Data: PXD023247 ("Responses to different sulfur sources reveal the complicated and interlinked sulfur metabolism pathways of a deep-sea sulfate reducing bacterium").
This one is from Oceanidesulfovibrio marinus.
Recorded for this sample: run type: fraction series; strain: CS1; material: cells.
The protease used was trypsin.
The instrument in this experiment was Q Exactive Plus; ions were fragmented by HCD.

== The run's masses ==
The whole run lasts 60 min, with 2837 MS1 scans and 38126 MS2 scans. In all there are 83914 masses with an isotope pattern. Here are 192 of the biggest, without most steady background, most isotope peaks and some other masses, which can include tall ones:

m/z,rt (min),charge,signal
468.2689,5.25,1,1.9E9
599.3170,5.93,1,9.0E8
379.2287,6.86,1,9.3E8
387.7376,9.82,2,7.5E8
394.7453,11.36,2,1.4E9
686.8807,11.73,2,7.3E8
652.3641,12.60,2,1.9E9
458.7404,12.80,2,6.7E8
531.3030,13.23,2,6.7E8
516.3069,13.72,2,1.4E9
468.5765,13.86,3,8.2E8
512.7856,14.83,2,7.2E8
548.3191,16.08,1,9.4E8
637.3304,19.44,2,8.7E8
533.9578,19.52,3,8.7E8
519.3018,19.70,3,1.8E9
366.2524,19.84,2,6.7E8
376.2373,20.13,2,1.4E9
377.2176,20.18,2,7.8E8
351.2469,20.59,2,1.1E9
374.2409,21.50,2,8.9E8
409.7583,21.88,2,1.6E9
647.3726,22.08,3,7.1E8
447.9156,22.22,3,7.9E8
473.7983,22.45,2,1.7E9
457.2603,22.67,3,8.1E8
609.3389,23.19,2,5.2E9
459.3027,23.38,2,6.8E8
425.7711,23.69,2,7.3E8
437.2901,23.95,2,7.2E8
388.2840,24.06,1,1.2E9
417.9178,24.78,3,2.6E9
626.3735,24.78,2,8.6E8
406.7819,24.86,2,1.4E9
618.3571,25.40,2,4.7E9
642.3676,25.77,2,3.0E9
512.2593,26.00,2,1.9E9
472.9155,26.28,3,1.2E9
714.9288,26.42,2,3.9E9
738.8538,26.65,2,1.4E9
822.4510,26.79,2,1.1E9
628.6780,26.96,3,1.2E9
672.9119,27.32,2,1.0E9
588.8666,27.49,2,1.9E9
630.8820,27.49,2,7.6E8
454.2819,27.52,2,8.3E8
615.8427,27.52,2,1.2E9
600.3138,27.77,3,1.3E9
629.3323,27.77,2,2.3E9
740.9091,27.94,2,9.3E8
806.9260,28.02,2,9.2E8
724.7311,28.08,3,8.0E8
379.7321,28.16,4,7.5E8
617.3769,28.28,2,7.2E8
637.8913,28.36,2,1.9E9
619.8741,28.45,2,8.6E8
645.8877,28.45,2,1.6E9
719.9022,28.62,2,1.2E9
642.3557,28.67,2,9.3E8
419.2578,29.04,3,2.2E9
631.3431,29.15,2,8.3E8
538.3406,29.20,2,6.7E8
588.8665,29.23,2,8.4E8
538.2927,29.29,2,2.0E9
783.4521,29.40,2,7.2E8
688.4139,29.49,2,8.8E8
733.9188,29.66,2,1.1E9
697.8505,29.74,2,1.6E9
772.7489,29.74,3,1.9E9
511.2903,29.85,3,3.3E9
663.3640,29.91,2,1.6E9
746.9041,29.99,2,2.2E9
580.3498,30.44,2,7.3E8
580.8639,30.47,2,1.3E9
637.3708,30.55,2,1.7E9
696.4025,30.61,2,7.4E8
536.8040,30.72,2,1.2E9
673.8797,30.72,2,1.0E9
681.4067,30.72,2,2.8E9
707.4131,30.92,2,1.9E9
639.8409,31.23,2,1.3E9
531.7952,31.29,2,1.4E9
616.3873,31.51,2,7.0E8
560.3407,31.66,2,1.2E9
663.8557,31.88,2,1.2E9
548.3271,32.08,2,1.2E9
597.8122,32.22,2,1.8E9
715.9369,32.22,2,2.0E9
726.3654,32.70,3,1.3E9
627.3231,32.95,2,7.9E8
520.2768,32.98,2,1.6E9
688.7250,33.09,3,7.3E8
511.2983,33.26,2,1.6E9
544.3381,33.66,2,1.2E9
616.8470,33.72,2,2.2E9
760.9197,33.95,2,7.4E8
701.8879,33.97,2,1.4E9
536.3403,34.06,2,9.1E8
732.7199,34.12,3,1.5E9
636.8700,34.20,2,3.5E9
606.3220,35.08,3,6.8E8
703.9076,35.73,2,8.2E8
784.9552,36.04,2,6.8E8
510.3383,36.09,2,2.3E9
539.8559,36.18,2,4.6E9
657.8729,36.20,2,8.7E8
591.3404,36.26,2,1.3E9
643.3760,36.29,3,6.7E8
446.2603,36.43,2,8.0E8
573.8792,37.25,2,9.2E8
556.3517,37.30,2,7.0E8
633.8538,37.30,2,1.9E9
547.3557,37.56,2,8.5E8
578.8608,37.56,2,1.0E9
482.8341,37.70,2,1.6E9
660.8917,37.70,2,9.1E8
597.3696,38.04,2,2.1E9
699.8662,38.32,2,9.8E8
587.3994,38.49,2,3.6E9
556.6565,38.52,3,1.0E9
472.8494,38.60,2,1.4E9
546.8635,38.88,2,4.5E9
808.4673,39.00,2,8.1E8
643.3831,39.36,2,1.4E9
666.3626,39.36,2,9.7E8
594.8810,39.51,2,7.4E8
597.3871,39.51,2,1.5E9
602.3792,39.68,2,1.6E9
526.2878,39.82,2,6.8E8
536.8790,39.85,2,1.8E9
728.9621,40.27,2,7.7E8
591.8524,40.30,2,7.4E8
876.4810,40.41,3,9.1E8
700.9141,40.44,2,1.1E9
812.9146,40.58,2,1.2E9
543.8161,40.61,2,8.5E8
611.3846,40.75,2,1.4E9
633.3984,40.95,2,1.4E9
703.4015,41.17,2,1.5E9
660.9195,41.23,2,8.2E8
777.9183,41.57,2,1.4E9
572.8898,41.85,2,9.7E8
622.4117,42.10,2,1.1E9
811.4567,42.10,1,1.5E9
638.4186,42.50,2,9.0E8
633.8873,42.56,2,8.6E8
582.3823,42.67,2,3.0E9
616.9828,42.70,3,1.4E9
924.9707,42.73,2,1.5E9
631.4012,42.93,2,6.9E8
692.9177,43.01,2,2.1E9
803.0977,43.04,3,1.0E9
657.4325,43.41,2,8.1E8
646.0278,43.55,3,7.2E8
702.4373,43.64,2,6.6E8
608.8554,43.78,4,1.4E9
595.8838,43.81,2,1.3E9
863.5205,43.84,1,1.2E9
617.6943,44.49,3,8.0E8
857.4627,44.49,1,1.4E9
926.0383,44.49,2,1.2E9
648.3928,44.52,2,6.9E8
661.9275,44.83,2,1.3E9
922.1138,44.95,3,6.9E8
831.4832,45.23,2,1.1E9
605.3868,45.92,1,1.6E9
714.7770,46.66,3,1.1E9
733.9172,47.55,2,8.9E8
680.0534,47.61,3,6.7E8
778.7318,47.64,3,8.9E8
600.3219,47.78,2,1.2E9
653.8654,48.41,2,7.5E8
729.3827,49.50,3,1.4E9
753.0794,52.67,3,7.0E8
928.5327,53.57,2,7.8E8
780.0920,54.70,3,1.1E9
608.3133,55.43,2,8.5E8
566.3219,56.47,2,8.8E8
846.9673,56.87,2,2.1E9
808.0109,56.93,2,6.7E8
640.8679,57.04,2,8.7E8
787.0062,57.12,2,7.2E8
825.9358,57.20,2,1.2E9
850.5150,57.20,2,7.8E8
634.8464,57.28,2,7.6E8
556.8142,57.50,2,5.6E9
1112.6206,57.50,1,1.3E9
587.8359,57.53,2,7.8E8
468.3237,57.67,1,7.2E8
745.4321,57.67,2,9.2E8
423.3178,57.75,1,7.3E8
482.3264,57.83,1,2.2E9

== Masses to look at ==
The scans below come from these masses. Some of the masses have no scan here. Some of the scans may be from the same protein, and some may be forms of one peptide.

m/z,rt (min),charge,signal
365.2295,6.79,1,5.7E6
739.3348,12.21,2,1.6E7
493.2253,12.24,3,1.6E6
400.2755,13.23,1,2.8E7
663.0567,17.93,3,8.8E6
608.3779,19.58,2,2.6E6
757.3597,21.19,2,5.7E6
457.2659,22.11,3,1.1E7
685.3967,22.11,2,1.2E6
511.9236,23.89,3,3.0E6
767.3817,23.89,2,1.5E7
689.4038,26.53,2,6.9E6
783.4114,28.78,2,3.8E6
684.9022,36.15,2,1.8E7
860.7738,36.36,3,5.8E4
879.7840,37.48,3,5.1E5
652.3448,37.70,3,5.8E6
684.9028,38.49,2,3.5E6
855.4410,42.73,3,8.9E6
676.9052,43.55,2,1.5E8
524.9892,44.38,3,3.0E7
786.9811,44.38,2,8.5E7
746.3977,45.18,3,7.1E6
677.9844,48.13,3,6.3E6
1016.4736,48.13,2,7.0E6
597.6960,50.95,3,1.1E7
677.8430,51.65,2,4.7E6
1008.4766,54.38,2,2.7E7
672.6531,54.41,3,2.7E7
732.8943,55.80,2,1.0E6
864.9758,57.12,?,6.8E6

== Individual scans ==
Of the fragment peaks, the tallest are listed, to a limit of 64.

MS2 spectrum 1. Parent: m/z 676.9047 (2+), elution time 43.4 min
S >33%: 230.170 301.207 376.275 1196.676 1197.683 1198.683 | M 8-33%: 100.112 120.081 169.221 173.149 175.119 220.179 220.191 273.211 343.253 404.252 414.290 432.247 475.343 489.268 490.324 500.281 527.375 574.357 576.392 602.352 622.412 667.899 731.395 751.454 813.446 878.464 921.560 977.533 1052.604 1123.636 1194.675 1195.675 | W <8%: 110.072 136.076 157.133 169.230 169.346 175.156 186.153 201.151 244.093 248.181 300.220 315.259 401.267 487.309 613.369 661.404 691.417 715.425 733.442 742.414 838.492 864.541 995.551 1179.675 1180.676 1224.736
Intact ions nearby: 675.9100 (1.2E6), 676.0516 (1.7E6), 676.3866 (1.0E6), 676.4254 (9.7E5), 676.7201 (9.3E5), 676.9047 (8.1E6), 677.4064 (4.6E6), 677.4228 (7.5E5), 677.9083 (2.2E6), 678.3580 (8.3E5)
Potential peptides:
- (tmt)-AMGIEFVK(tmt)	high
From: CoB--CoM heterodisulfide reductase iron-sulfur subunit A family protein (DQK91_16370, A0A6P1ZHA7)
Identified fragments: 120.081 -> imm F, 230.170 -> tag ion, 273.211 -> a_1, 301.207 -> b_1, 376.275 -> y_1, 404.252 -> a_2, 432.247 -> b_2, 475.343 -> y_2, 489.268 -> b_3, 574.357 -> a_4, 602.352 -> b_4, 622.412 -> y_3, 667.899 -> prec-H2O 2+, 731.395 -> b_5, 733.442 -> y_4-H2O, 751.454 -> y_4, 864.541 -> y_5, 878.464 -> b_6, 921.560 -> y_6, 977.533 -> b_7, 1052.604 -> y_7

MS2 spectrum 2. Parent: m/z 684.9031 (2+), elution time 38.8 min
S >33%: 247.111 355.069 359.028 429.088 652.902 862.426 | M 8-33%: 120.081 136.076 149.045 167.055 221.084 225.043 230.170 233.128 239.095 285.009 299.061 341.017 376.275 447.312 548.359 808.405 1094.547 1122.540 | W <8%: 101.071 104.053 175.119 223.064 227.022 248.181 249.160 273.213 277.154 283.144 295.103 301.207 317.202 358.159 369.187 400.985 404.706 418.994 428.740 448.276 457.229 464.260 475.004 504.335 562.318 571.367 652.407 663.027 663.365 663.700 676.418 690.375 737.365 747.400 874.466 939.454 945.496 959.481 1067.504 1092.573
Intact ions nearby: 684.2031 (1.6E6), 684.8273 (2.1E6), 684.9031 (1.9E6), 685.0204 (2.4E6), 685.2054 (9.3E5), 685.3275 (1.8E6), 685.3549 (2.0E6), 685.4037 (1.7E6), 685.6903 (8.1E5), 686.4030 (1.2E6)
Against scan 1, this peptide measures about 16.00 Da heavier. Shared peaks include that scan's b_1 and y_1. Shifted by that mass: scan 1's b_5 to 747.400.
Potential peptides:
- (tmt)-AM(ox)GIEFVK(tmt)	fairly high
From: CoB--CoM heterodisulfide reductase iron-sulfur subunit A family protein (DQK91_16370, A0A6P1ZHA7)
Identified fragments: 104.053 -> imm M, 120.081 -> imm F, 230.170 -> tag ion, 273.213 -> a_1, 301.207 -> b_1, 376.275 -> y_1, 652.902 -> prec-CH4SO 2+, 747.400 -> b_5

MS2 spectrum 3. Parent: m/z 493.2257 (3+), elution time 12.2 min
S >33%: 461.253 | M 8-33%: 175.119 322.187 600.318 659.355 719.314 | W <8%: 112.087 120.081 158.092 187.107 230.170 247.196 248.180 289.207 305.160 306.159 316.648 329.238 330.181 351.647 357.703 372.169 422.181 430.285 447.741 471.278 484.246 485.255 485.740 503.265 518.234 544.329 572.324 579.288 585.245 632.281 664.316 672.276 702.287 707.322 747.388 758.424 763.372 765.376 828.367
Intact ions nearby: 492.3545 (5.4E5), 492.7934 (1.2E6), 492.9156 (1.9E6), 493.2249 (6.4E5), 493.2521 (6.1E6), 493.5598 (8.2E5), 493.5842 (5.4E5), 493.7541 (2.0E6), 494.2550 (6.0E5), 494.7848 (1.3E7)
Potential peptides:
- (tmt)-DASM(ox)GVSYC(cam)SR	fairly high
From: CoB--CoM heterodisulfide reductase iron-sulfur subunit A family protein (DQK91_16370, A0A6P1ZHA7)
Identified fragments: 112.087 -> imm R-NH3, 158.092 -> y_1-NH3, 175.119 -> y_1, 230.170 -> tag ion, 422.181 -> y_3, 485.255 -> b_3-H2O, 503.265 -> b_3, 585.245 -> y_4, 672.276 -> y_5, 707.322 -> b_5, 828.367 -> y_7

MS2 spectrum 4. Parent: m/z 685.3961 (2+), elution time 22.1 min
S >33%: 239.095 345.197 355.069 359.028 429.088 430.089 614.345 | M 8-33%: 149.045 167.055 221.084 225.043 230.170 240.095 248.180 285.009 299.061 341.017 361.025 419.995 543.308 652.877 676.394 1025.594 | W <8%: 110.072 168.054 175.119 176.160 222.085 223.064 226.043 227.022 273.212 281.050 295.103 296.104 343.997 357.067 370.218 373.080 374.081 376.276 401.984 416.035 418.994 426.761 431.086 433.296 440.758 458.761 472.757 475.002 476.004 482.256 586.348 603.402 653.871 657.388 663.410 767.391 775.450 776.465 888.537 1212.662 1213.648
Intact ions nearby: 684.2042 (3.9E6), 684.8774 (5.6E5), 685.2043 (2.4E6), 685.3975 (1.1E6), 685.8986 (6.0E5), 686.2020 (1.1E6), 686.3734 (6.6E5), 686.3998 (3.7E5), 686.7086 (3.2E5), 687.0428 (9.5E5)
Potential peptides:
- (tmt)-N(deam)HLGDLNK(tmt)	medium
From: Arylsulfatase (E8L03_07195, A0ABX6NDT6), if the peptide is right
Identified fragments: 110.072 -> imm H, 230.170 -> tag ion, 345.197 -> b_1, 376.276 -> y_1, 482.256 -> b_2, 603.402 -> y_3, 676.394 -> prec-H2O 2+, 767.391 -> b_5, 775.450 -> y_5, 888.537 -> y_6, 1025.594 -> y_7

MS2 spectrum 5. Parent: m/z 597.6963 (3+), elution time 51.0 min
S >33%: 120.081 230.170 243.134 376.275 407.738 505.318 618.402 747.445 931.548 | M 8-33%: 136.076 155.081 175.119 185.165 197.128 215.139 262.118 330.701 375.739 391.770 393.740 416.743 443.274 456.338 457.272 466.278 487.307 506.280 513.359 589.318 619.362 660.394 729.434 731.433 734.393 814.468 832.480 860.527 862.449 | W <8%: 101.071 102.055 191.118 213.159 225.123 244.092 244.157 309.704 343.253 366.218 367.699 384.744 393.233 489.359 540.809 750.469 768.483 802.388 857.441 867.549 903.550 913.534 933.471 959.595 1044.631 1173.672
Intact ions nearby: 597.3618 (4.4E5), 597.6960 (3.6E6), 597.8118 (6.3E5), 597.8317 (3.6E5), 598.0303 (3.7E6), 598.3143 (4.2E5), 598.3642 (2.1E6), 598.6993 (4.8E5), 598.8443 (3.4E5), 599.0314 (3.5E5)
Potential peptides:
- (tmt)-IDNFLVLSFHK(tmt)	low
From: Hydrogenase formation protein HypD (hypD, A0ABX6NJH6), if the peptide is right
Identified fragments: 120.081 -> imm F, 230.170 -> tag ion, 330.701 -> y_3 2+, 343.253 -> b_1, 376.275 -> y_1, 660.394 -> y_3, 729.434 -> y_4-H2O, 747.445 -> y_4, 814.468 -> b_5-H2O, 832.480 -> b_5, 860.527 -> y_5, 903.550 -> a_6, 913.534 -> b_6-H2O, 931.548 -> b_6, 959.595 -> y_6, 1044.631 -> b_7

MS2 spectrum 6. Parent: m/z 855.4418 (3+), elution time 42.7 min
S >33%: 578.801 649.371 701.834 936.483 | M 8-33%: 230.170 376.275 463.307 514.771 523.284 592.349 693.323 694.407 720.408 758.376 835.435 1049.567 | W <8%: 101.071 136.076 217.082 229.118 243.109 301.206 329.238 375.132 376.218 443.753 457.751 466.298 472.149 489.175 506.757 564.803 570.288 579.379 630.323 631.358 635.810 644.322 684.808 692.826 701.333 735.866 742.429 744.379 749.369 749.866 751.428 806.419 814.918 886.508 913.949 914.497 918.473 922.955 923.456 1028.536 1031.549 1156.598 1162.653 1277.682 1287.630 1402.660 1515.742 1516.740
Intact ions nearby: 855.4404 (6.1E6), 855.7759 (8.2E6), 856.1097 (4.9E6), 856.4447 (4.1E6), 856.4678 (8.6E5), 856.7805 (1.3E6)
Potential peptides:
- (tmt)-VHLDGYNQMDLLTDAGESK(tmt)	high
From: Arylsulfatase (E8L03_07195, A0ABX6NDT6)
Identified fragments: 101.071 -> imm Q, 136.076 -> imm Y, 217.082 -> internal TD, 229.118 -> internal LD, 230.170 -> tag ion, 243.109 -> internal NQ, 329.238 -> b_1, 375.132 -> internal QMD, 376.218 -> b_5 2+, 376.275 -> y_1, 457.751 -> b_6 2+, 463.307 -> y_2, 466.298 -> b_2, 489.175 -> internal NQMD, 514.771 -> b_7 2+, 570.288 -> b_8-NH3 2+, 578.801 -> b_8 2+, 579.379 -> b_3, 592.349 -> y_3, 631.358 -> y_4-H2O, 635.810 -> b_9-NH3 2+, 644.322 -> b_9 2+, 649.371 -> y_4, 692.826 -> b_10-H2O 2+, 693.323 -> b_10-NH3 2+, 694.407 -> b_4, 701.834 -> b_10 2+, 720.408 -> y_5, 749.369 -> b_11-H2O 2+, 749.866 -> b_11-NH3 2+, 751.428 -> b_5, 758.376 -> b_11 2+, 814.918 -> b_12 2+, 835.435 -> y_6, 913.949 -> b_14-H2O 2+, 914.497 -> b_6, 918.473 -> y_7-H2O, 922.955 -> b_14 2+, 923.456 -> b_14 2+ M+1, 936.483 -> y_7, 1028.536 -> b_7, 1031.549 -> y_8-H2O, 1049.567 -> y_8, 1156.598 -> b_8, 1162.653 -> y_9, 1277.682 -> y_10, 1287.630 -> b_9, 1402.660 -> b_10, 1515.742 -> b_11, 1516.740 -> b_11 M+1

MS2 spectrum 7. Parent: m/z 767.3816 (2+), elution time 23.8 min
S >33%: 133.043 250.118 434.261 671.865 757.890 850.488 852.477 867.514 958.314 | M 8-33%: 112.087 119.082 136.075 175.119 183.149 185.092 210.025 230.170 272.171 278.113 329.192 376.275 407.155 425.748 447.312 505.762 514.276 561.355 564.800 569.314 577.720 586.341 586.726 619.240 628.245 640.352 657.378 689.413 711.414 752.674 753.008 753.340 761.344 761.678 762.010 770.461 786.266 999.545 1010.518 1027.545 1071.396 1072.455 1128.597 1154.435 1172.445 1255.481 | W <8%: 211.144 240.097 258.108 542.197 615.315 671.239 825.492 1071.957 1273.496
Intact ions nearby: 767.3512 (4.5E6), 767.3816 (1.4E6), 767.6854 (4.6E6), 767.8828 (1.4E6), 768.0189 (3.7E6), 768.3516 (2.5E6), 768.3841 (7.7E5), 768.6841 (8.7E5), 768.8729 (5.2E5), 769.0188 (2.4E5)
Potential peptides:
- NYEQFYQNAK(tmt)	high
From: CoB--CoM heterodisulfide reductase iron-sulfur subunit A family protein (DQK91_16370, A0A6P1ZHA7)
Identified fragments: 136.075 -> imm Y, 230.170 -> tag ion, 250.118 -> a_2, 278.113 -> b_2, 376.275 -> y_1, 407.155 -> b_3, 447.312 -> y_2, 561.355 -> y_3, 689.413 -> y_4, 852.477 -> y_5, 999.545 -> y_6

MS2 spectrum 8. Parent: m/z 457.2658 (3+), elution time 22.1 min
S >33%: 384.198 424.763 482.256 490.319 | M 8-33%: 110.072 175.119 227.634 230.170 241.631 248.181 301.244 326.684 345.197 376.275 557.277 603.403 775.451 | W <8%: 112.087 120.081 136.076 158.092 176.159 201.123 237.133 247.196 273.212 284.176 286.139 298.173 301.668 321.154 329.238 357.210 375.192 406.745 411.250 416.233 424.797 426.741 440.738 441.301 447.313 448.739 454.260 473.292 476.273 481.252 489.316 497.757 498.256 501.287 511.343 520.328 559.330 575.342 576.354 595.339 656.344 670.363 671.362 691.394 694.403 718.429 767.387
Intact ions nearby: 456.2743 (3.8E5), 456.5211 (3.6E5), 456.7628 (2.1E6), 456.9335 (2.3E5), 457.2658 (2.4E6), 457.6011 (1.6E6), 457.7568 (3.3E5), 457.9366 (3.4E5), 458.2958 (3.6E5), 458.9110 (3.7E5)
Potential peptides:
- (tmt)-N(deam)HLGDLNK(tmt)	high
From: Arylsulfatase (E8L03_07195, A0ABX6NDT6)
Identified fragments: 110.072 -> imm H, 230.170 -> tag ion, 241.631 -> b_2 2+, 286.139 -> internal LGD, 298.173 -> b_3 2+, 326.684 -> b_4 2+, 345.197 -> b_1, 375.192 -> b_5-H2O 2+, 376.275 -> y_1, 384.198 -> b_5 2+, 440.738 -> b_6 2+, 454.260 -> a_2, 473.292 -> y_2-NH3, 482.256 -> b_2, 490.319 -> y_2, 497.757 -> b_7 2+, 595.339 -> b_3, 603.403 -> y_3, 718.429 -> y_4, 767.387 -> b_5, 775.451 -> y_5

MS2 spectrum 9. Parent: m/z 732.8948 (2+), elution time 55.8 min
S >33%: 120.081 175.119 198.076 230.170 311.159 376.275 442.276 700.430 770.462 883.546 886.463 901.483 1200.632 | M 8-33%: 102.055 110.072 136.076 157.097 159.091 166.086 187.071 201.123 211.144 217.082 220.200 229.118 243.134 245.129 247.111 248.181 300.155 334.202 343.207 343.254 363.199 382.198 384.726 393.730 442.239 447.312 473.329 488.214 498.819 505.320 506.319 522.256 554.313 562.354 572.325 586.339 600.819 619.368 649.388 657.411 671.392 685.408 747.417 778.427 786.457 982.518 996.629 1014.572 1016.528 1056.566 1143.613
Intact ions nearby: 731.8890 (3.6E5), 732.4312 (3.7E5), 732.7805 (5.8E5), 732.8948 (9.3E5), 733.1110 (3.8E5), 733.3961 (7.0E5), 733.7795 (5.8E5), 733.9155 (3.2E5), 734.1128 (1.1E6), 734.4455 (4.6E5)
Potential peptides:
- (tmt)-TGPSLTDLEGVF	high
From: CoB--CoM heterodisulfide reductase iron-sulfur subunit A family protein (DQK91_16370, A0A6P1ZHA7)
Identified fragments: 102.055 -> imm E, 120.081 -> imm F, 166.086 -> y_1, 230.170 -> tag ion, 300.155 -> internal LEG, 554.313 -> b_4-H2O, 572.325 -> b_4, 657.411 -> a_5, 685.408 -> b_5, 786.457 -> b_6, 901.483 -> b_7, 1014.572 -> b_8, 1143.613 -> b_9, 1200.632 -> b_10

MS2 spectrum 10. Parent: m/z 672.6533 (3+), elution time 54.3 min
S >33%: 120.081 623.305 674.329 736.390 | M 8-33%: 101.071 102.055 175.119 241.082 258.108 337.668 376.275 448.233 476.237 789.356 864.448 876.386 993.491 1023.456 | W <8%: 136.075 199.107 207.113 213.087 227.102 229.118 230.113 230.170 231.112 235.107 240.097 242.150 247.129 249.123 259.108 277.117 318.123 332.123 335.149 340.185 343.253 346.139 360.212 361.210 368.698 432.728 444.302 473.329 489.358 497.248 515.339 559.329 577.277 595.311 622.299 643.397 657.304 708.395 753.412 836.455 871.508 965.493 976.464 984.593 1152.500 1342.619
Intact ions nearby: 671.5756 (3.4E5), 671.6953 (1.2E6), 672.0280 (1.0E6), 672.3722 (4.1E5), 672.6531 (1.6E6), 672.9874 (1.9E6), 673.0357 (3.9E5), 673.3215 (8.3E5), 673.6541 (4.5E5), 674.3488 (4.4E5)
Potential peptides:
- (tmt)-MDFLQEFSDPELC(cam)R	high
From: Hydrogenase formation protein HypD (hypD, A0ABX6NJH6)
Identified fragments: 101.071 -> imm Q, 102.055 -> imm E, 120.081 -> imm F, 175.119 -> y_1, 199.107 -> internal PE-CO, 207.113 -> internal FS-CO, 213.087 -> internal DP, 227.102 -> internal PE, 230.113 -> internal QE-CO, 230.170 -> tag ion, 235.107 -> internal FS, 240.097 -> internal QE-H2O, 242.150 -> internal LQ, 249.123 -> internal EF-CO, 258.108 -> internal QE, 259.108 -> internal EF-H2O, 277.117 -> internal EF, 318.123 -> y_2-NH3, 335.149 -> y_2, 337.668 -> y_5 2+, 340.185 -> internal PEL, 361.210 -> b_1, 448.233 -> y_3, 476.237 -> b_2, 577.277 -> y_4, 595.311 -> a_3, 623.305 -> b_3, 657.304 -> y_5-NH3, 674.329 -> y_5, 708.395 -> a_4, 736.390 -> b_4, 789.356 -> y_6, 836.455 -> a_5, 864.448 -> b_5, 876.386 -> y_7, 965.493 -> a_6, 976.464 -> b_6-NH3, 993.491 -> b_6, 1023.456 -> y_8, 1152.500 -> y_9, 1342.619 -> b_9

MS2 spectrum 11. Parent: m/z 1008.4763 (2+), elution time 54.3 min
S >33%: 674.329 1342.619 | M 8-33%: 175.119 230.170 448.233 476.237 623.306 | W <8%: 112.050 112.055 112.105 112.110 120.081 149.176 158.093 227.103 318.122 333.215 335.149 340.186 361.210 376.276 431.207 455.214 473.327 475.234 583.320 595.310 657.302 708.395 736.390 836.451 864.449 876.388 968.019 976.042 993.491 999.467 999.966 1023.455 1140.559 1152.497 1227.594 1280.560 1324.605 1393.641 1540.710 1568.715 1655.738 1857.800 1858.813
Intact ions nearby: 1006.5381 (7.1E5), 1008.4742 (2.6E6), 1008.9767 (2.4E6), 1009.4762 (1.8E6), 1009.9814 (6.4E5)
Same neutral mass as scan 10, at another charge and at about the same time. Recurring here: that scan's b_9, y_1, y_2, y_3, y_5, y_7, y_8 and y_9.
Potential peptides:
- (tmt)-MDFLQEFSDPELC(cam)R	high
From: Hydrogenase formation protein HypD (hypD, A0ABX6NJH6)
Identified fragments: 120.081 -> imm F, 158.093 -> y_1-NH3, 175.119 -> y_1, 227.103 -> internal PE, 230.170 -> tag ion, 318.122 -> y_2-NH3, 333.215 -> a_1, 335.149 -> y_2, 340.186 -> internal PEL, 361.210 -> b_1, 431.207 -> y_3-NH3, 448.233 -> y_3, 455.214 -> internal DPEL, 476.237 -> b_2, 595.310 -> a_3, 623.306 -> b_3, 657.302 -> y_5-NH3, 674.329 -> y_5, 708.395 -> a_4, 736.390 -> b_4, 836.451 -> a_5, 864.449 -> b_5, 876.388 -> y_7, 993.491 -> b_6, 999.467 -> prec-H2O 2+, 999.966 -> prec-NH3 2+, 1023.455 -> y_8, 1140.559 -> b_7, 1152.497 -> y_9, 1227.594 -> b_8, 1280.560 -> y_10, 1324.605 -> b_9-H2O, 1342.619 -> b_9, 1393.641 -> y_11, 1540.710 -> y_12, 1568.715 -> b_11, 1655.738 -> y_13

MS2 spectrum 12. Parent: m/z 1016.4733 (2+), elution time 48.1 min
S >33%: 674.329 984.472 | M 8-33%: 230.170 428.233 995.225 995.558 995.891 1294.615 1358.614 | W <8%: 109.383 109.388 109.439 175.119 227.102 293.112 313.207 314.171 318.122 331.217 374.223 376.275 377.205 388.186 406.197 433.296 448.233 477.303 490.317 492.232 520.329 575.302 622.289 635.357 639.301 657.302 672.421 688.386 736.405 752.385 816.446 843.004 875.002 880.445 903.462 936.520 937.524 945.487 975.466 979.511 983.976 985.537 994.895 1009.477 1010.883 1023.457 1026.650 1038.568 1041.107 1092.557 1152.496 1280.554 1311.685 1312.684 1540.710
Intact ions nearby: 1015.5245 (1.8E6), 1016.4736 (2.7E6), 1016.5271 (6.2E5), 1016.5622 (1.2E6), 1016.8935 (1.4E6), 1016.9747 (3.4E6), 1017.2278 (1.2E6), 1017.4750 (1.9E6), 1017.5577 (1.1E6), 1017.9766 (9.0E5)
Relative to scan 10, this peptide measures about 15.99 Da heavier. Recurring here: that scan's y_1, y_3, y_5, y_8 and y_9. Moved by the same mass: that scan's b_1 to 377.205, b_2 to 492.232, b_3 to 639.301, b_4 to 752.385, b_5 to 880.445.
Potential peptides:
- (tmt)-M(ox)DFLQEFSDPELC(cam)R	high
From: Hydrogenase formation protein HypD (hypD, A0ABX6NJH6)
Identified fragments: 175.119 -> y_1, 230.170 -> tag ion, 318.122 -> y_2-NH3, 377.205 -> b_1, 428.233 -> b_2-CH4SO, 448.233 -> y_3, 492.232 -> b_2, 575.302 -> b_3-CH4SO, 639.301 -> b_3, 657.302 -> y_5-NH3, 674.329 -> y_5, 688.386 -> b_4-CH4SO, 752.385 -> b_4, 816.446 -> b_5-CH4SO, 880.445 -> b_5, 945.487 -> b_6-CH4SO, 984.472 -> prec-CH4SO 2+, 1009.477 -> b_6, 1023.457 -> y_8, 1092.557 -> b_7-CH4SO, 1152.496 -> y_9, 1280.554 -> y_10, 1294.615 -> b_9-CH4SO, 1358.614 -> b_9, 1540.710 -> y_12

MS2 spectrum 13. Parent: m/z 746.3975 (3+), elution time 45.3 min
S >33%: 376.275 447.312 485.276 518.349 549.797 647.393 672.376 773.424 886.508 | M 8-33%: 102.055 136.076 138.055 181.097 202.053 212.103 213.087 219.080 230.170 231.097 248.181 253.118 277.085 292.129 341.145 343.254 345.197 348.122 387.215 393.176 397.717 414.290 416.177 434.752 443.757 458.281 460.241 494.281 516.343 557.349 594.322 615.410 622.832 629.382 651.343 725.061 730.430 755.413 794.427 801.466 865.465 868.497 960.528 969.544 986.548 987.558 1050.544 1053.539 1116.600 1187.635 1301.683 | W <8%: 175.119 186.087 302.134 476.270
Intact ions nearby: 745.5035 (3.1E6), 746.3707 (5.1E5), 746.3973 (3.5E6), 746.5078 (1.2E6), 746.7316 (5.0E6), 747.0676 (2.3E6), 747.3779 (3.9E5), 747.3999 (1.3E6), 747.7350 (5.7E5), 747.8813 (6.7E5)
Potential peptides:
- (tmt)-DIVDTITEAGGAAM(ox)EAAK(tmt)	high
From: CoB--CoM heterodisulfide reductase iron-sulfur subunit A family protein (DQK91_16370, A0A6P1ZHA7)
Identified fragments: 102.055 -> imm E, 186.087 -> internal AGG, 213.087 -> internal TE-H2O, 219.080 -> internal AM(ox), 230.170 -> tag ion, 231.097 -> internal TE, 277.085 -> internal M(ox)E, 302.134 -> internal TEA, 345.197 -> b_1, 348.122 -> internal AM(ox)E, 376.275 -> y_1, 397.717 -> y_5 2+, 447.312 -> y_2, 458.281 -> b_2, 460.241 -> y_7-NH3 2+, 518.349 -> y_3, 557.349 -> b_3, 629.382 -> y_4-H2O, 647.393 -> y_4, 672.376 -> b_4, 725.061 -> prec-CH4SO 3+, 730.430 -> y_5-CH4SO, 755.413 -> b_5-H2O, 773.424 -> b_5, 794.427 -> y_5, 801.466 -> y_6-CH4SO, 865.465 -> y_6, 868.497 -> b_6-H2O, 886.508 -> b_6, 969.544 -> b_7-H2O, 986.548 -> y_9-CH4SO, 987.558 -> b_7, 1050.544 -> y_9, 1116.600 -> b_8, 1187.635 -> b_9, 1301.683 -> b_11

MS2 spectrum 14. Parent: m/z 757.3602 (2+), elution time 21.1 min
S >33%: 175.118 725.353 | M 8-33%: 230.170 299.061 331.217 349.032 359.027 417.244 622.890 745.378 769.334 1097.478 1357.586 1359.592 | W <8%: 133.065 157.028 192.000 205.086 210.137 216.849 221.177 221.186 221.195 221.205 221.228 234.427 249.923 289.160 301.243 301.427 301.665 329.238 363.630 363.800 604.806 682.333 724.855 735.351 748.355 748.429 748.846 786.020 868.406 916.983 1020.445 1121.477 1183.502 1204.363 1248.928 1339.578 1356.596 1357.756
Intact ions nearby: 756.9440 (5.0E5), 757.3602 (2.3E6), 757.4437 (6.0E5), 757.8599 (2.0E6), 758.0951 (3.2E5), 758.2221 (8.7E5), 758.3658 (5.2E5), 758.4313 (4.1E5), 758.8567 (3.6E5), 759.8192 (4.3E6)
Potential peptides:
- (tmt)-TYC(cam)DVNDIER	high
From: CoB--CoM heterodisulfide reductase iron-sulfur subunit A family protein (DQK91_16370, A0A6P1ZHA7)
Identified fragments: 175.118 -> y_1, 230.170 -> tag ion, 331.217 -> b_1, 417.244 -> y_3, 745.378 -> y_6, 748.355 -> prec-H2O 2+, 748.846 -> prec-NH3 2+, 769.334 -> b_4, 868.406 -> b_5, 1020.445 -> y_8, 1097.478 -> b_7, 1183.502 -> y_9

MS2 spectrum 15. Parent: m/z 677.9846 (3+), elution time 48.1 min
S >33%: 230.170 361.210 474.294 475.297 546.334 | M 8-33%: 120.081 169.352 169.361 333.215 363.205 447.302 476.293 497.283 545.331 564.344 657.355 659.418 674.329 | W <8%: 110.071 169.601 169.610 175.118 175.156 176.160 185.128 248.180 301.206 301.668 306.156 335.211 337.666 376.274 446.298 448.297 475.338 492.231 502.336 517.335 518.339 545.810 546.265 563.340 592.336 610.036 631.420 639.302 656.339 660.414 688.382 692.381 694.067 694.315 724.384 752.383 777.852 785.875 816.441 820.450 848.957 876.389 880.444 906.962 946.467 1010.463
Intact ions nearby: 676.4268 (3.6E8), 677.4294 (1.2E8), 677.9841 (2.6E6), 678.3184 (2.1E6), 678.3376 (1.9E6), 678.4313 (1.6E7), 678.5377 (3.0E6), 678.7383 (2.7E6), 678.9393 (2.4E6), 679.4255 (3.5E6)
The same neutral mass as scan 12, at another charge and at about the same time. Shared peaks include that scan's b_2, b_3, b_4, b_5, y_1 and y_5.
Potential peptides:
- (tmt)-M(ox)DFLQEFSDPELC(cam)R	fairly high
From: Hydrogenase formation protein HypD (hypD, A0ABX6NJH6)
Identified fragments: 120.081 -> imm F, 175.118 -> y_1, 230.170 -> tag ion, 337.666 -> y_5 2+, 492.231 -> b_2, 639.302 -> b_3, 674.329 -> y_5, 688.382 -> b_4-CH4SO, 752.383 -> b_4, 816.441 -> b_5-CH4SO, 876.389 -> y_7, 880.444 -> b_5

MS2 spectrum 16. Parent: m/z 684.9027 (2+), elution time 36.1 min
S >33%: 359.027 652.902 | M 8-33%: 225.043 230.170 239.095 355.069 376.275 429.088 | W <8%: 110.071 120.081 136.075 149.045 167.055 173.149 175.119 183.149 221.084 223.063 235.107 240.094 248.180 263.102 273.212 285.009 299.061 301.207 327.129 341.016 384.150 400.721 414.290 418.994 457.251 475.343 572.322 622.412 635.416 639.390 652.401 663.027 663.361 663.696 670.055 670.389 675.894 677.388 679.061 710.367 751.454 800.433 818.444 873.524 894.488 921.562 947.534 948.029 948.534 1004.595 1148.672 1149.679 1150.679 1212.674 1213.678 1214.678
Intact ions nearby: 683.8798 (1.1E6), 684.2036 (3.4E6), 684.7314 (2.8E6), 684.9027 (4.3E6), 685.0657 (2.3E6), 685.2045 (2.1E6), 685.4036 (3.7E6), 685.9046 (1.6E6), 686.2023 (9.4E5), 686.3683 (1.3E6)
Relative to scan 1, this peptide measures about 16.00 Da heavier. Shared peaks include scan 1's b_1, y_1, y_2, y_3, y_4 and y_6.
Potential peptides:
- (tmt)-AM(ox)GIEFVK(tmt)	fairly high
From: CoB--CoM heterodisulfide reductase iron-sulfur subunit A family protein (DQK91_16370, A0A6P1ZHA7)
Identified fragments: 120.081 -> imm F, 230.170 -> tag ion, 273.212 -> a_1, 301.207 -> b_1, 376.275 -> y_1, 475.343 -> y_2, 622.412 -> y_3, 652.902 -> prec-CH4SO 2+, 675.894 -> prec-H2O 2+, 751.454 -> y_4, 921.562 -> y_6, 1004.595 -> y_7-CH4SO

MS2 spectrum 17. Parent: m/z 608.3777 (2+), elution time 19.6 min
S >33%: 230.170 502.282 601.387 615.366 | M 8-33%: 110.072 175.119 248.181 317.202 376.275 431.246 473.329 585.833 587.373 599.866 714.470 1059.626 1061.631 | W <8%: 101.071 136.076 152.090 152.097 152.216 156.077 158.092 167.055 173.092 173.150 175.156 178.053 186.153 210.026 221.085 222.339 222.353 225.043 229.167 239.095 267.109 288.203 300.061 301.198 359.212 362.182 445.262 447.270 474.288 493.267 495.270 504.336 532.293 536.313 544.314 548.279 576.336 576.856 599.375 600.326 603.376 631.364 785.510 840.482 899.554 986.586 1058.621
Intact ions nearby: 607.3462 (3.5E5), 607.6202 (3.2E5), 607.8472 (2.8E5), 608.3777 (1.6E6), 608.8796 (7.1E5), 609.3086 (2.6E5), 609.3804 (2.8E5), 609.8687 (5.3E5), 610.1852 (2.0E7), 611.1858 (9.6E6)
Potential peptides:
- (tmt)-SNAIPQK(tmt)	high
From: CoB--CoM heterodisulfide reductase iron-sulfur subunit A family protein (DQK91_16370, A0A6P1ZHA7)
Identified fragments: 101.071 -> imm Q, 230.170 -> tag ion, 317.202 -> b_1, 376.275 -> y_1, 431.246 -> b_2, 474.288 -> a_3, 502.282 -> b_3, 504.336 -> y_2, 587.373 -> a_4, 599.375 -> prec-H2O 2+, 599.866 -> prec-NH3 2+, 601.387 -> y_3, 615.366 -> b_4, 714.470 -> y_4, 785.510 -> y_5, 840.482 -> b_6, 899.554 -> y_6

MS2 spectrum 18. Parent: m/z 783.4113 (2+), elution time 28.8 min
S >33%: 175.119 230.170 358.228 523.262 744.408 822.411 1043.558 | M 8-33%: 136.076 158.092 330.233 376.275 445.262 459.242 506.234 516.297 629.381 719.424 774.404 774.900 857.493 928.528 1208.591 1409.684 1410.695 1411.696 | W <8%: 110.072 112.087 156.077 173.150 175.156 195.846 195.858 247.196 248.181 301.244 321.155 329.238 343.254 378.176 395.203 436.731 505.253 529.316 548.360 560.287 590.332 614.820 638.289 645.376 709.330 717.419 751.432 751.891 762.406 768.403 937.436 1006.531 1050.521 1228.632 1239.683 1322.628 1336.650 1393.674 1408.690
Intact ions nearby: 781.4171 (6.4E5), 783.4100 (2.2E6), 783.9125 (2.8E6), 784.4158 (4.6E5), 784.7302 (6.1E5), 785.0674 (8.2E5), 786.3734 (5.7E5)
Potential peptides:
- (tmt)-QSALDLADQGYR	high
From: CoB--CoM heterodisulfide reductase iron-sulfur subunit A family protein (DQK91_16370, A0A6P1ZHA7)
Identified fragments: 112.087 -> imm R-NH3, 136.076 -> imm Y, 158.092 -> y_1-NH3, 175.119 -> y_1, 230.170 -> tag ion, 321.155 -> y_2-NH3, 330.233 -> a_1, 358.228 -> b_1, 378.176 -> y_3-NH3, 395.203 -> y_3, 445.262 -> b_2, 505.253 -> y_4-H2O, 506.234 -> y_4-NH3, 516.297 -> b_3, 523.262 -> y_4, 629.381 -> b_4, 638.289 -> y_5, 709.330 -> y_6, 744.408 -> b_5, 774.404 -> prec-H2O 2+, 774.900 -> prec-NH3 2+, 822.411 -> y_7, 857.493 -> b_6, 928.528 -> b_7, 937.436 -> y_8, 1043.558 -> b_8, 1050.521 -> y_9, 1208.591 -> y_11, 1228.632 -> b_10

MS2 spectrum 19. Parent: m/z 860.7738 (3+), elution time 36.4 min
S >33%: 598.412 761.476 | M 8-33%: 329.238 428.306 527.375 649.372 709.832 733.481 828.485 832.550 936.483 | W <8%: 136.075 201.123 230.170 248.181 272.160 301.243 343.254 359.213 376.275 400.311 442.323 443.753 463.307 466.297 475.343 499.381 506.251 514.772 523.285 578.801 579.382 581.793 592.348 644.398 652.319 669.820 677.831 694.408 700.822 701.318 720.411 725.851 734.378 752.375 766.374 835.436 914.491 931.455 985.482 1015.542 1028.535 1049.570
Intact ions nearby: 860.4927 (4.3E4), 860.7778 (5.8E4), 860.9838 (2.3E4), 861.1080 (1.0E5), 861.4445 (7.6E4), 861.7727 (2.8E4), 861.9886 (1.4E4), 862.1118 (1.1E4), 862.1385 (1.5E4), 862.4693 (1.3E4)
Against scan 6, this peptide measures about 16.00 Da heavier. Recurring here: scan 6's y_1, y_2, y_3, y_4, y_5, y_6, y_7 and y_8. Shifted by that mass, divided by the ion's charge: scan 6's b_9 2+ to 652.319, b_10 2+ to 709.832, b_11 2+ to 766.374.
Potential peptides:
- (tmt)-VHLDGYNQM(ox)DLLTDAGESK(tmt)	high
From: Arylsulfatase (E8L03_07195, A0ABX6NDT6)
Identified fragments: 136.075 -> imm Y, 230.170 -> tag ion, 301.243 -> a_1, 329.238 -> b_1, 376.275 -> y_1, 463.307 -> y_2, 466.297 -> b_2, 514.772 -> b_7 2+, 578.801 -> b_8 2+, 579.382 -> b_3, 592.348 -> y_3, 649.372 -> y_4, 652.319 -> b_9 2+, 694.408 -> b_4, 700.822 -> b_10-H2O 2+, 701.318 -> b_10-NH3 2+, 709.832 -> b_10 2+, 720.411 -> y_5, 766.374 -> b_11 2+, 835.436 -> y_6, 914.491 -> b_6, 936.483 -> y_7, 1028.535 -> b_7, 1049.570 -> y_8

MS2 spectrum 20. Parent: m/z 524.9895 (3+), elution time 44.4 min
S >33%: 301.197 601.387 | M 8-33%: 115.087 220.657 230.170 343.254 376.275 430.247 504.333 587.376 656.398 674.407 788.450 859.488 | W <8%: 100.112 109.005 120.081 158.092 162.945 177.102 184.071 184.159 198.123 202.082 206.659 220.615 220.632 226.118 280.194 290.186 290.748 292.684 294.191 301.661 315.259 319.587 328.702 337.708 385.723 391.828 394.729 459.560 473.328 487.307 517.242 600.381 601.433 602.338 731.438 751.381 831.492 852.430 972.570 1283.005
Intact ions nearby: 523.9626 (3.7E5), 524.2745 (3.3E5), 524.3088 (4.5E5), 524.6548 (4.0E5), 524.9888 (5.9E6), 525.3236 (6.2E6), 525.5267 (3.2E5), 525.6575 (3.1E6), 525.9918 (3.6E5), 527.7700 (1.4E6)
Compared with scan 17, the neutral mass is about 357.21 Da heavier. The peaks in common include that scan's y_1, y_2 and y_3. Moved by the same mass: that scan's b_1 to 674.407 (b_4 here), b_2 to 788.450 (b_5 here), b_3 to 859.488 (b_6 here), b_4 to 972.570 (b_7 here).
Potential peptides:
- (tmt)-IPFSNAIPQK(tmt)	high
From: CoB--CoM heterodisulfide reductase iron-sulfur subunit A family protein (DQK91_16370, A0A6P1ZHA7)
Identified fragments: 120.081 -> imm F, 184.071 -> internal SN-H2O, 198.123 -> internal PQ-CO, 202.082 -> internal SN, 226.118 -> internal PQ, 230.170 -> tag ion, 292.684 -> y_3-NH3 2+, 301.197 -> y_3 2+, 315.259 -> a_1, 343.254 -> b_1, 376.275 -> y_1, 487.307 -> y_2-NH3, 504.333 -> y_2, 517.242 -> internal PFSNA, 587.376 -> b_3, 601.387 -> y_3, 656.398 -> b_4-H2O, 674.407 -> b_4, 788.450 -> b_5, 831.492 -> a_6, 859.488 -> b_6, 972.570 -> b_7

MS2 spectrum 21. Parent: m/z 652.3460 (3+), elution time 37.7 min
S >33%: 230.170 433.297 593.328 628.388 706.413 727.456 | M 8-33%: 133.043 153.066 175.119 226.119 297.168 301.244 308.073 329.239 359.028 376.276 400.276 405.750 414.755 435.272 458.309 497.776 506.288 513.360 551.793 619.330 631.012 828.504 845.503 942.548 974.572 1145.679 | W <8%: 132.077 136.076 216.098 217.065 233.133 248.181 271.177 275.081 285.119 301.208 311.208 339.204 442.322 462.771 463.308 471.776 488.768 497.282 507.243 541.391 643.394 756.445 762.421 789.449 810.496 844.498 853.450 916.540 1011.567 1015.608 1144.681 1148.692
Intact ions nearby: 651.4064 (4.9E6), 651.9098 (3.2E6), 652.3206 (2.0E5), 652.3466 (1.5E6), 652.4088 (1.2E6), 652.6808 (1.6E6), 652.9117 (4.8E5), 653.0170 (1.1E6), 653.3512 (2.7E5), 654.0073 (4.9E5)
Potential peptides:
- (tmt)-AVLDVTNC(cam)M(ox)LC(cam)GK(tmt)	high
From: CoB--CoM heterodisulfide reductase iron-sulfur subunit A family protein (DQK91_16370, A0A6P1ZHA7)
Identified fragments: 133.043 -> imm C(cam), 216.098 -> internal TN, 230.170 -> tag ion, 275.081 -> internal NC(cam), 297.168 -> y_3 2+, 301.208 -> b_1, 308.073 -> internal C(cam)M(ox), 376.276 -> y_1, 400.276 -> b_2, 433.297 -> y_2, 507.243 -> y_6 2+, 513.360 -> b_3, 593.328 -> y_3, 628.388 -> b_4, 631.012 -> prec-CH4SO 3+, 706.413 -> y_4, 727.456 -> b_5, 789.449 -> y_5-CH4SO, 810.496 -> b_6-H2O, 828.504 -> b_6, 853.450 -> y_5, 942.548 -> b_7

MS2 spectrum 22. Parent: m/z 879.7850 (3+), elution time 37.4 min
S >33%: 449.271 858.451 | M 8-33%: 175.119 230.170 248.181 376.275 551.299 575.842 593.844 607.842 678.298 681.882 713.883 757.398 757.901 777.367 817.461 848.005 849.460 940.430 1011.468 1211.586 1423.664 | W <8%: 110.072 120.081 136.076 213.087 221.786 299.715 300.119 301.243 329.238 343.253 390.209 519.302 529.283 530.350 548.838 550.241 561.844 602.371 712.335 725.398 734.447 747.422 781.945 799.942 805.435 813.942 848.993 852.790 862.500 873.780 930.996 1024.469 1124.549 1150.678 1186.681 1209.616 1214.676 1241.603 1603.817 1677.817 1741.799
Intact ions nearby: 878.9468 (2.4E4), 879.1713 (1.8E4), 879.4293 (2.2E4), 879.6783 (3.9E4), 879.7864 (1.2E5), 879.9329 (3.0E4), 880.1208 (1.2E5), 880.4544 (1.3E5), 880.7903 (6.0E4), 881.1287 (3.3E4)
Potential peptides:
- (tmt)-VLRPSDGM(ox)IPDSIAYVQC(cam)AGSR	high
From: CoB--CoM heterodisulfide reductase iron-sulfur subunit A family protein (DQK91_16370, A0A6P1ZHA7)
Identified fragments: 136.076 -> imm Y, 175.119 -> y_1, 213.087 -> internal PD, 230.170 -> tag ion, 299.715 -> b_3 2+, 300.119 -> internal PSD, 301.243 -> a_1, 329.238 -> b_1, 390.209 -> y_4, 449.271 -> b_6 2+, 550.241 -> y_5, 551.299 -> b_8 2+, 607.842 -> b_9 2+, 678.298 -> y_6, 712.335 -> y_13 2+, 713.883 -> b_11 2+, 757.398 -> b_12 2+, 757.901 -> b_12 2+ M+1, 777.367 -> y_7, 813.942 -> b_13 2+, 849.460 -> b_14 2+, 858.451 -> prec-CH4SO 3+, 873.780 -> prec-H2O 3+, 930.996 -> b_15 2+, 940.430 -> y_8, 1011.468 -> y_9, 1124.549 -> y_10, 1150.678 -> b_9-CH4SO, 1186.681 -> a_9, 1211.586 -> y_11, 1214.676 -> b_9, 1423.664 -> y_13

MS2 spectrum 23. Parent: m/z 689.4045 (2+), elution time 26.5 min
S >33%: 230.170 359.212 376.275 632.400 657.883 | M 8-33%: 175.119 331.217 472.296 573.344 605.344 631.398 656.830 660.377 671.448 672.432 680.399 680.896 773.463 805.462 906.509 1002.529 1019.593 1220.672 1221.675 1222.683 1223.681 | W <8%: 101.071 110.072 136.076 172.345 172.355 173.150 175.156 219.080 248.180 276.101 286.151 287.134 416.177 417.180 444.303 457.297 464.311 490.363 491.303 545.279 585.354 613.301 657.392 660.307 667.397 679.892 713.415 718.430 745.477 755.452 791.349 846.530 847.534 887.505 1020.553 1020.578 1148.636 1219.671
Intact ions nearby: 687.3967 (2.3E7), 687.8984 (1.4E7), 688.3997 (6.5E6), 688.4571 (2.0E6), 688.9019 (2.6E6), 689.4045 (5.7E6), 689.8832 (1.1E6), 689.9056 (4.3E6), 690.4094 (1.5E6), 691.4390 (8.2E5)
Potential peptides:
- (tmt)-ELTSINDK(tmt)	high
From: CoB--CoM heterodisulfide reductase iron-sulfur subunit A family protein (DQK91_16370, A0A6P1ZHA7)
Identified fragments: 230.170 -> tag ion, 331.217 -> a_1, 359.212 -> b_1, 376.275 -> y_1, 444.303 -> a_2, 472.296 -> b_2, 491.303 -> y_2, 573.344 -> b_3, 605.344 -> y_3, 660.377 -> b_4, 680.399 -> prec-H2O 2+, 680.896 -> prec-NH3 2+, 718.430 -> y_4, 755.452 -> b_5-H2O, 773.463 -> b_5, 805.462 -> y_5, 887.505 -> b_6, 906.509 -> y_6, 1002.529 -> b_7, 1019.593 -> y_7

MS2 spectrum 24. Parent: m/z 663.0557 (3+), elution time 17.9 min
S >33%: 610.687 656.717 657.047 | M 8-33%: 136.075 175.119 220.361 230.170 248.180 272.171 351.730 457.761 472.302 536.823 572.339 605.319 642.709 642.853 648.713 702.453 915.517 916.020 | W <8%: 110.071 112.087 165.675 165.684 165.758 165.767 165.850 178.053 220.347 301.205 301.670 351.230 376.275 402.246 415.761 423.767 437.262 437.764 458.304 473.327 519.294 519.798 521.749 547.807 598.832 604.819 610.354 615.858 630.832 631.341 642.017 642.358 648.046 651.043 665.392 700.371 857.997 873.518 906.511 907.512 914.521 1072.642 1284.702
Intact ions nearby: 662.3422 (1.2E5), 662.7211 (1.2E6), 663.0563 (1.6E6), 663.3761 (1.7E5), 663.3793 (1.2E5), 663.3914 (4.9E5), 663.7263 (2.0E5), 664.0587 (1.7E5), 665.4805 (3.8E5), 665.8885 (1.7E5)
Potential peptides:
- (tmt)-K(tmt)DGAIEASVTQRPR as its M+1 isotope	high
From: CoB--CoM heterodisulfide reductase iron-sulfur subunit A family protein (DQK91_16370, A0A6P1ZHA7)
Identified fragments: 112.087 -> imm R-NH3, 175.119 -> y_1, 230.170 -> tag ion, 272.171 -> y_2, 351.730 -> b_2 2+, 415.761 -> b_4 2+, 457.761 -> y_8 2+, 472.302 -> b_5 2+, 536.823 -> b_6 2+, 572.339 -> b_7 2+, 615.858 -> b_8 2+, 642.853 -> y_12 2+, 656.717 -> prec-H2O 3+, 657.047 -> prec-NH3 3+, 665.392 -> b_9 2+, 700.371 -> y_13 2+, 702.453 -> b_2, 857.997 -> b_12 2+, 914.521 -> y_8, 915.517 -> y_8 M+1, 1072.642 -> b_6, 1284.702 -> y_12

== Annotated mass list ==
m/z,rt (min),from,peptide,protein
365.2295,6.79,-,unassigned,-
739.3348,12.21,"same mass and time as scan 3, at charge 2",(tmt)-DASM(ox)GVSYC(cam)SR,CoB--CoM heterodisulfide reductase iron-sulfur subunit A family protein (A0A6P1ZHA7)
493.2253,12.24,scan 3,(tmt)-DASM(ox)GVSYC(cam)SR,CoB--CoM heterodisulfide reductase iron-sulfur subunit A family protein (A0A6P1ZHA7)
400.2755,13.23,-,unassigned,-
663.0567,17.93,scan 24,(tmt)-K(tmt)DGAIEASVTQRPR as its M+1 isotope,CoB--CoM heterodisulfide reductase iron-sulfur subunit A family protein (A0A6P1ZHA7)
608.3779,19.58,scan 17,(tmt)-SNAIPQK(tmt),CoB--CoM heterodisulfide reductase iron-sulfur subunit A family protein (A0A6P1ZHA7)
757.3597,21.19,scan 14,(tmt)-TYC(cam)DVNDIER,CoB--CoM heterodisulfide reductase iron-sulfur subunit A family protein (A0A6P1ZHA7)
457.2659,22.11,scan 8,(tmt)-N(deam)HLGDLNK(tmt),Arylsulfatase (A0ABX6NDT6)
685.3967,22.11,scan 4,(tmt)-N(deam)HLGDLNK(tmt) (uncertain),"Arylsulfatase (A0ABX6NDT6), if the peptide is right"
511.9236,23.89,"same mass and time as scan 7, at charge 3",NYEQFYQNAK(tmt),CoB--CoM heterodisulfide reductase iron-sulfur subunit A family protein (A0A6P1ZHA7)
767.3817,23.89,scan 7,NYEQFYQNAK(tmt),CoB--CoM heterodisulfide reductase iron-sulfur subunit A family protein (A0A6P1ZHA7)
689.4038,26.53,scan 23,(tmt)-ELTSINDK(tmt),CoB--CoM heterodisulfide reductase iron-sulfur subunit A family protein (A0A6P1ZHA7)
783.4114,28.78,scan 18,(tmt)-QSALDLADQGYR,CoB--CoM heterodisulfide reductase iron-sulfur subunit A family protein (A0A6P1ZHA7)
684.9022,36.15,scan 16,(tmt)-AM(ox)GIEFVK(tmt),CoB--CoM heterodisulfide reductase iron-sulfur subunit A family protein (A0A6P1ZHA7)
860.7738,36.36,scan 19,(tmt)-VHLDGYNQM(ox)DLLTDAGESK(tmt),Arylsulfatase (A0ABX6NDT6)
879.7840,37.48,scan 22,(tmt)-VLRPSDGM(ox)IPDSIAYVQC(cam)AGSR,CoB--CoM heterodisulfide reductase iron-sulfur subunit A family protein (A0A6P1ZHA7)
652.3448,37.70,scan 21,(tmt)-AVLDVTNC(cam)M(ox)LC(cam)GK(tmt),CoB--CoM heterodisulfide reductase iron-sulfur subunit A family protein (A0A6P1ZHA7)
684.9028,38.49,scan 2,(tmt)-AM(ox)GIEFVK(tmt),CoB--CoM heterodisulfide reductase iron-sulfur subunit A family protein (A0A6P1ZHA7)
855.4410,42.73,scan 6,(tmt)-VHLDGYNQMDLLTDAGESK(tmt),Arylsulfatase (A0ABX6NDT6)
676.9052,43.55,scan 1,(tmt)-AMGIEFVK(tmt),CoB--CoM heterodisulfide reductase iron-sulfur subunit A family protein (A0A6P1ZHA7)
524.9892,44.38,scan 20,(tmt)-IPFSNAIPQK(tmt),CoB--CoM heterodisulfide reductase iron-sulfur subunit A family protein (A0A6P1ZHA7)
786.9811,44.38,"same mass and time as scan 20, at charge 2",(tmt)-IPFSNAIPQK(tmt),CoB--CoM heterodisulfide reductase iron-sulfur subunit A family protein (A0A6P1ZHA7)
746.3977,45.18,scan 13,(tmt)-DIVDTITEAGGAAM(ox)EAAK(tmt),CoB--CoM heterodisulfide reductase iron-sulfur subunit A family protein (A0A6P1ZHA7)
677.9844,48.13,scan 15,(tmt)-M(ox)DFLQEFSDPELC(cam)R,hypD
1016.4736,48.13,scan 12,(tmt)-M(ox)DFLQEFSDPELC(cam)R,hypD
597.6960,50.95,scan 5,(tmt)-IDNFLVLSFHK(tmt) (only a guess),"hypD, if the peptide is right"
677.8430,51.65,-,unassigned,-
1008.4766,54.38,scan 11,(tmt)-MDFLQEFSDPELC(cam)R,hypD
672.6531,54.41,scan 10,(tmt)-MDFLQEFSDPELC(cam)R,hypD
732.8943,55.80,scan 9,(tmt)-TGPSLTDLEGVF,CoB--CoM heterodisulfide reductase iron-sulfur subunit A family protein (A0A6P1ZHA7)
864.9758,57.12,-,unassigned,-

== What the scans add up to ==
- Scans 1, 2, 3, 7, 9, 13, 14, 16, 17, 18, 20, 21, 22, 23 and 24: 13 peptides of CoB--CoM heterodisulfide reductase iron-sulfur subunit A family protein (DQK91_16370, A0A6P1ZHA7). These scans cover residues 22-33, 81-104, 141-163, 196-203, 233-265, 300-317, 384-395 and 405-422 of its 454 residues.
- Scans 6, 8 and 19: 2 peptides of Arylsulfatase (E8L03_07195, A0ABX6NDT6). These scans cover residues 133-140 and 402-420 of its 544 residues. Scan 4 may belong here too.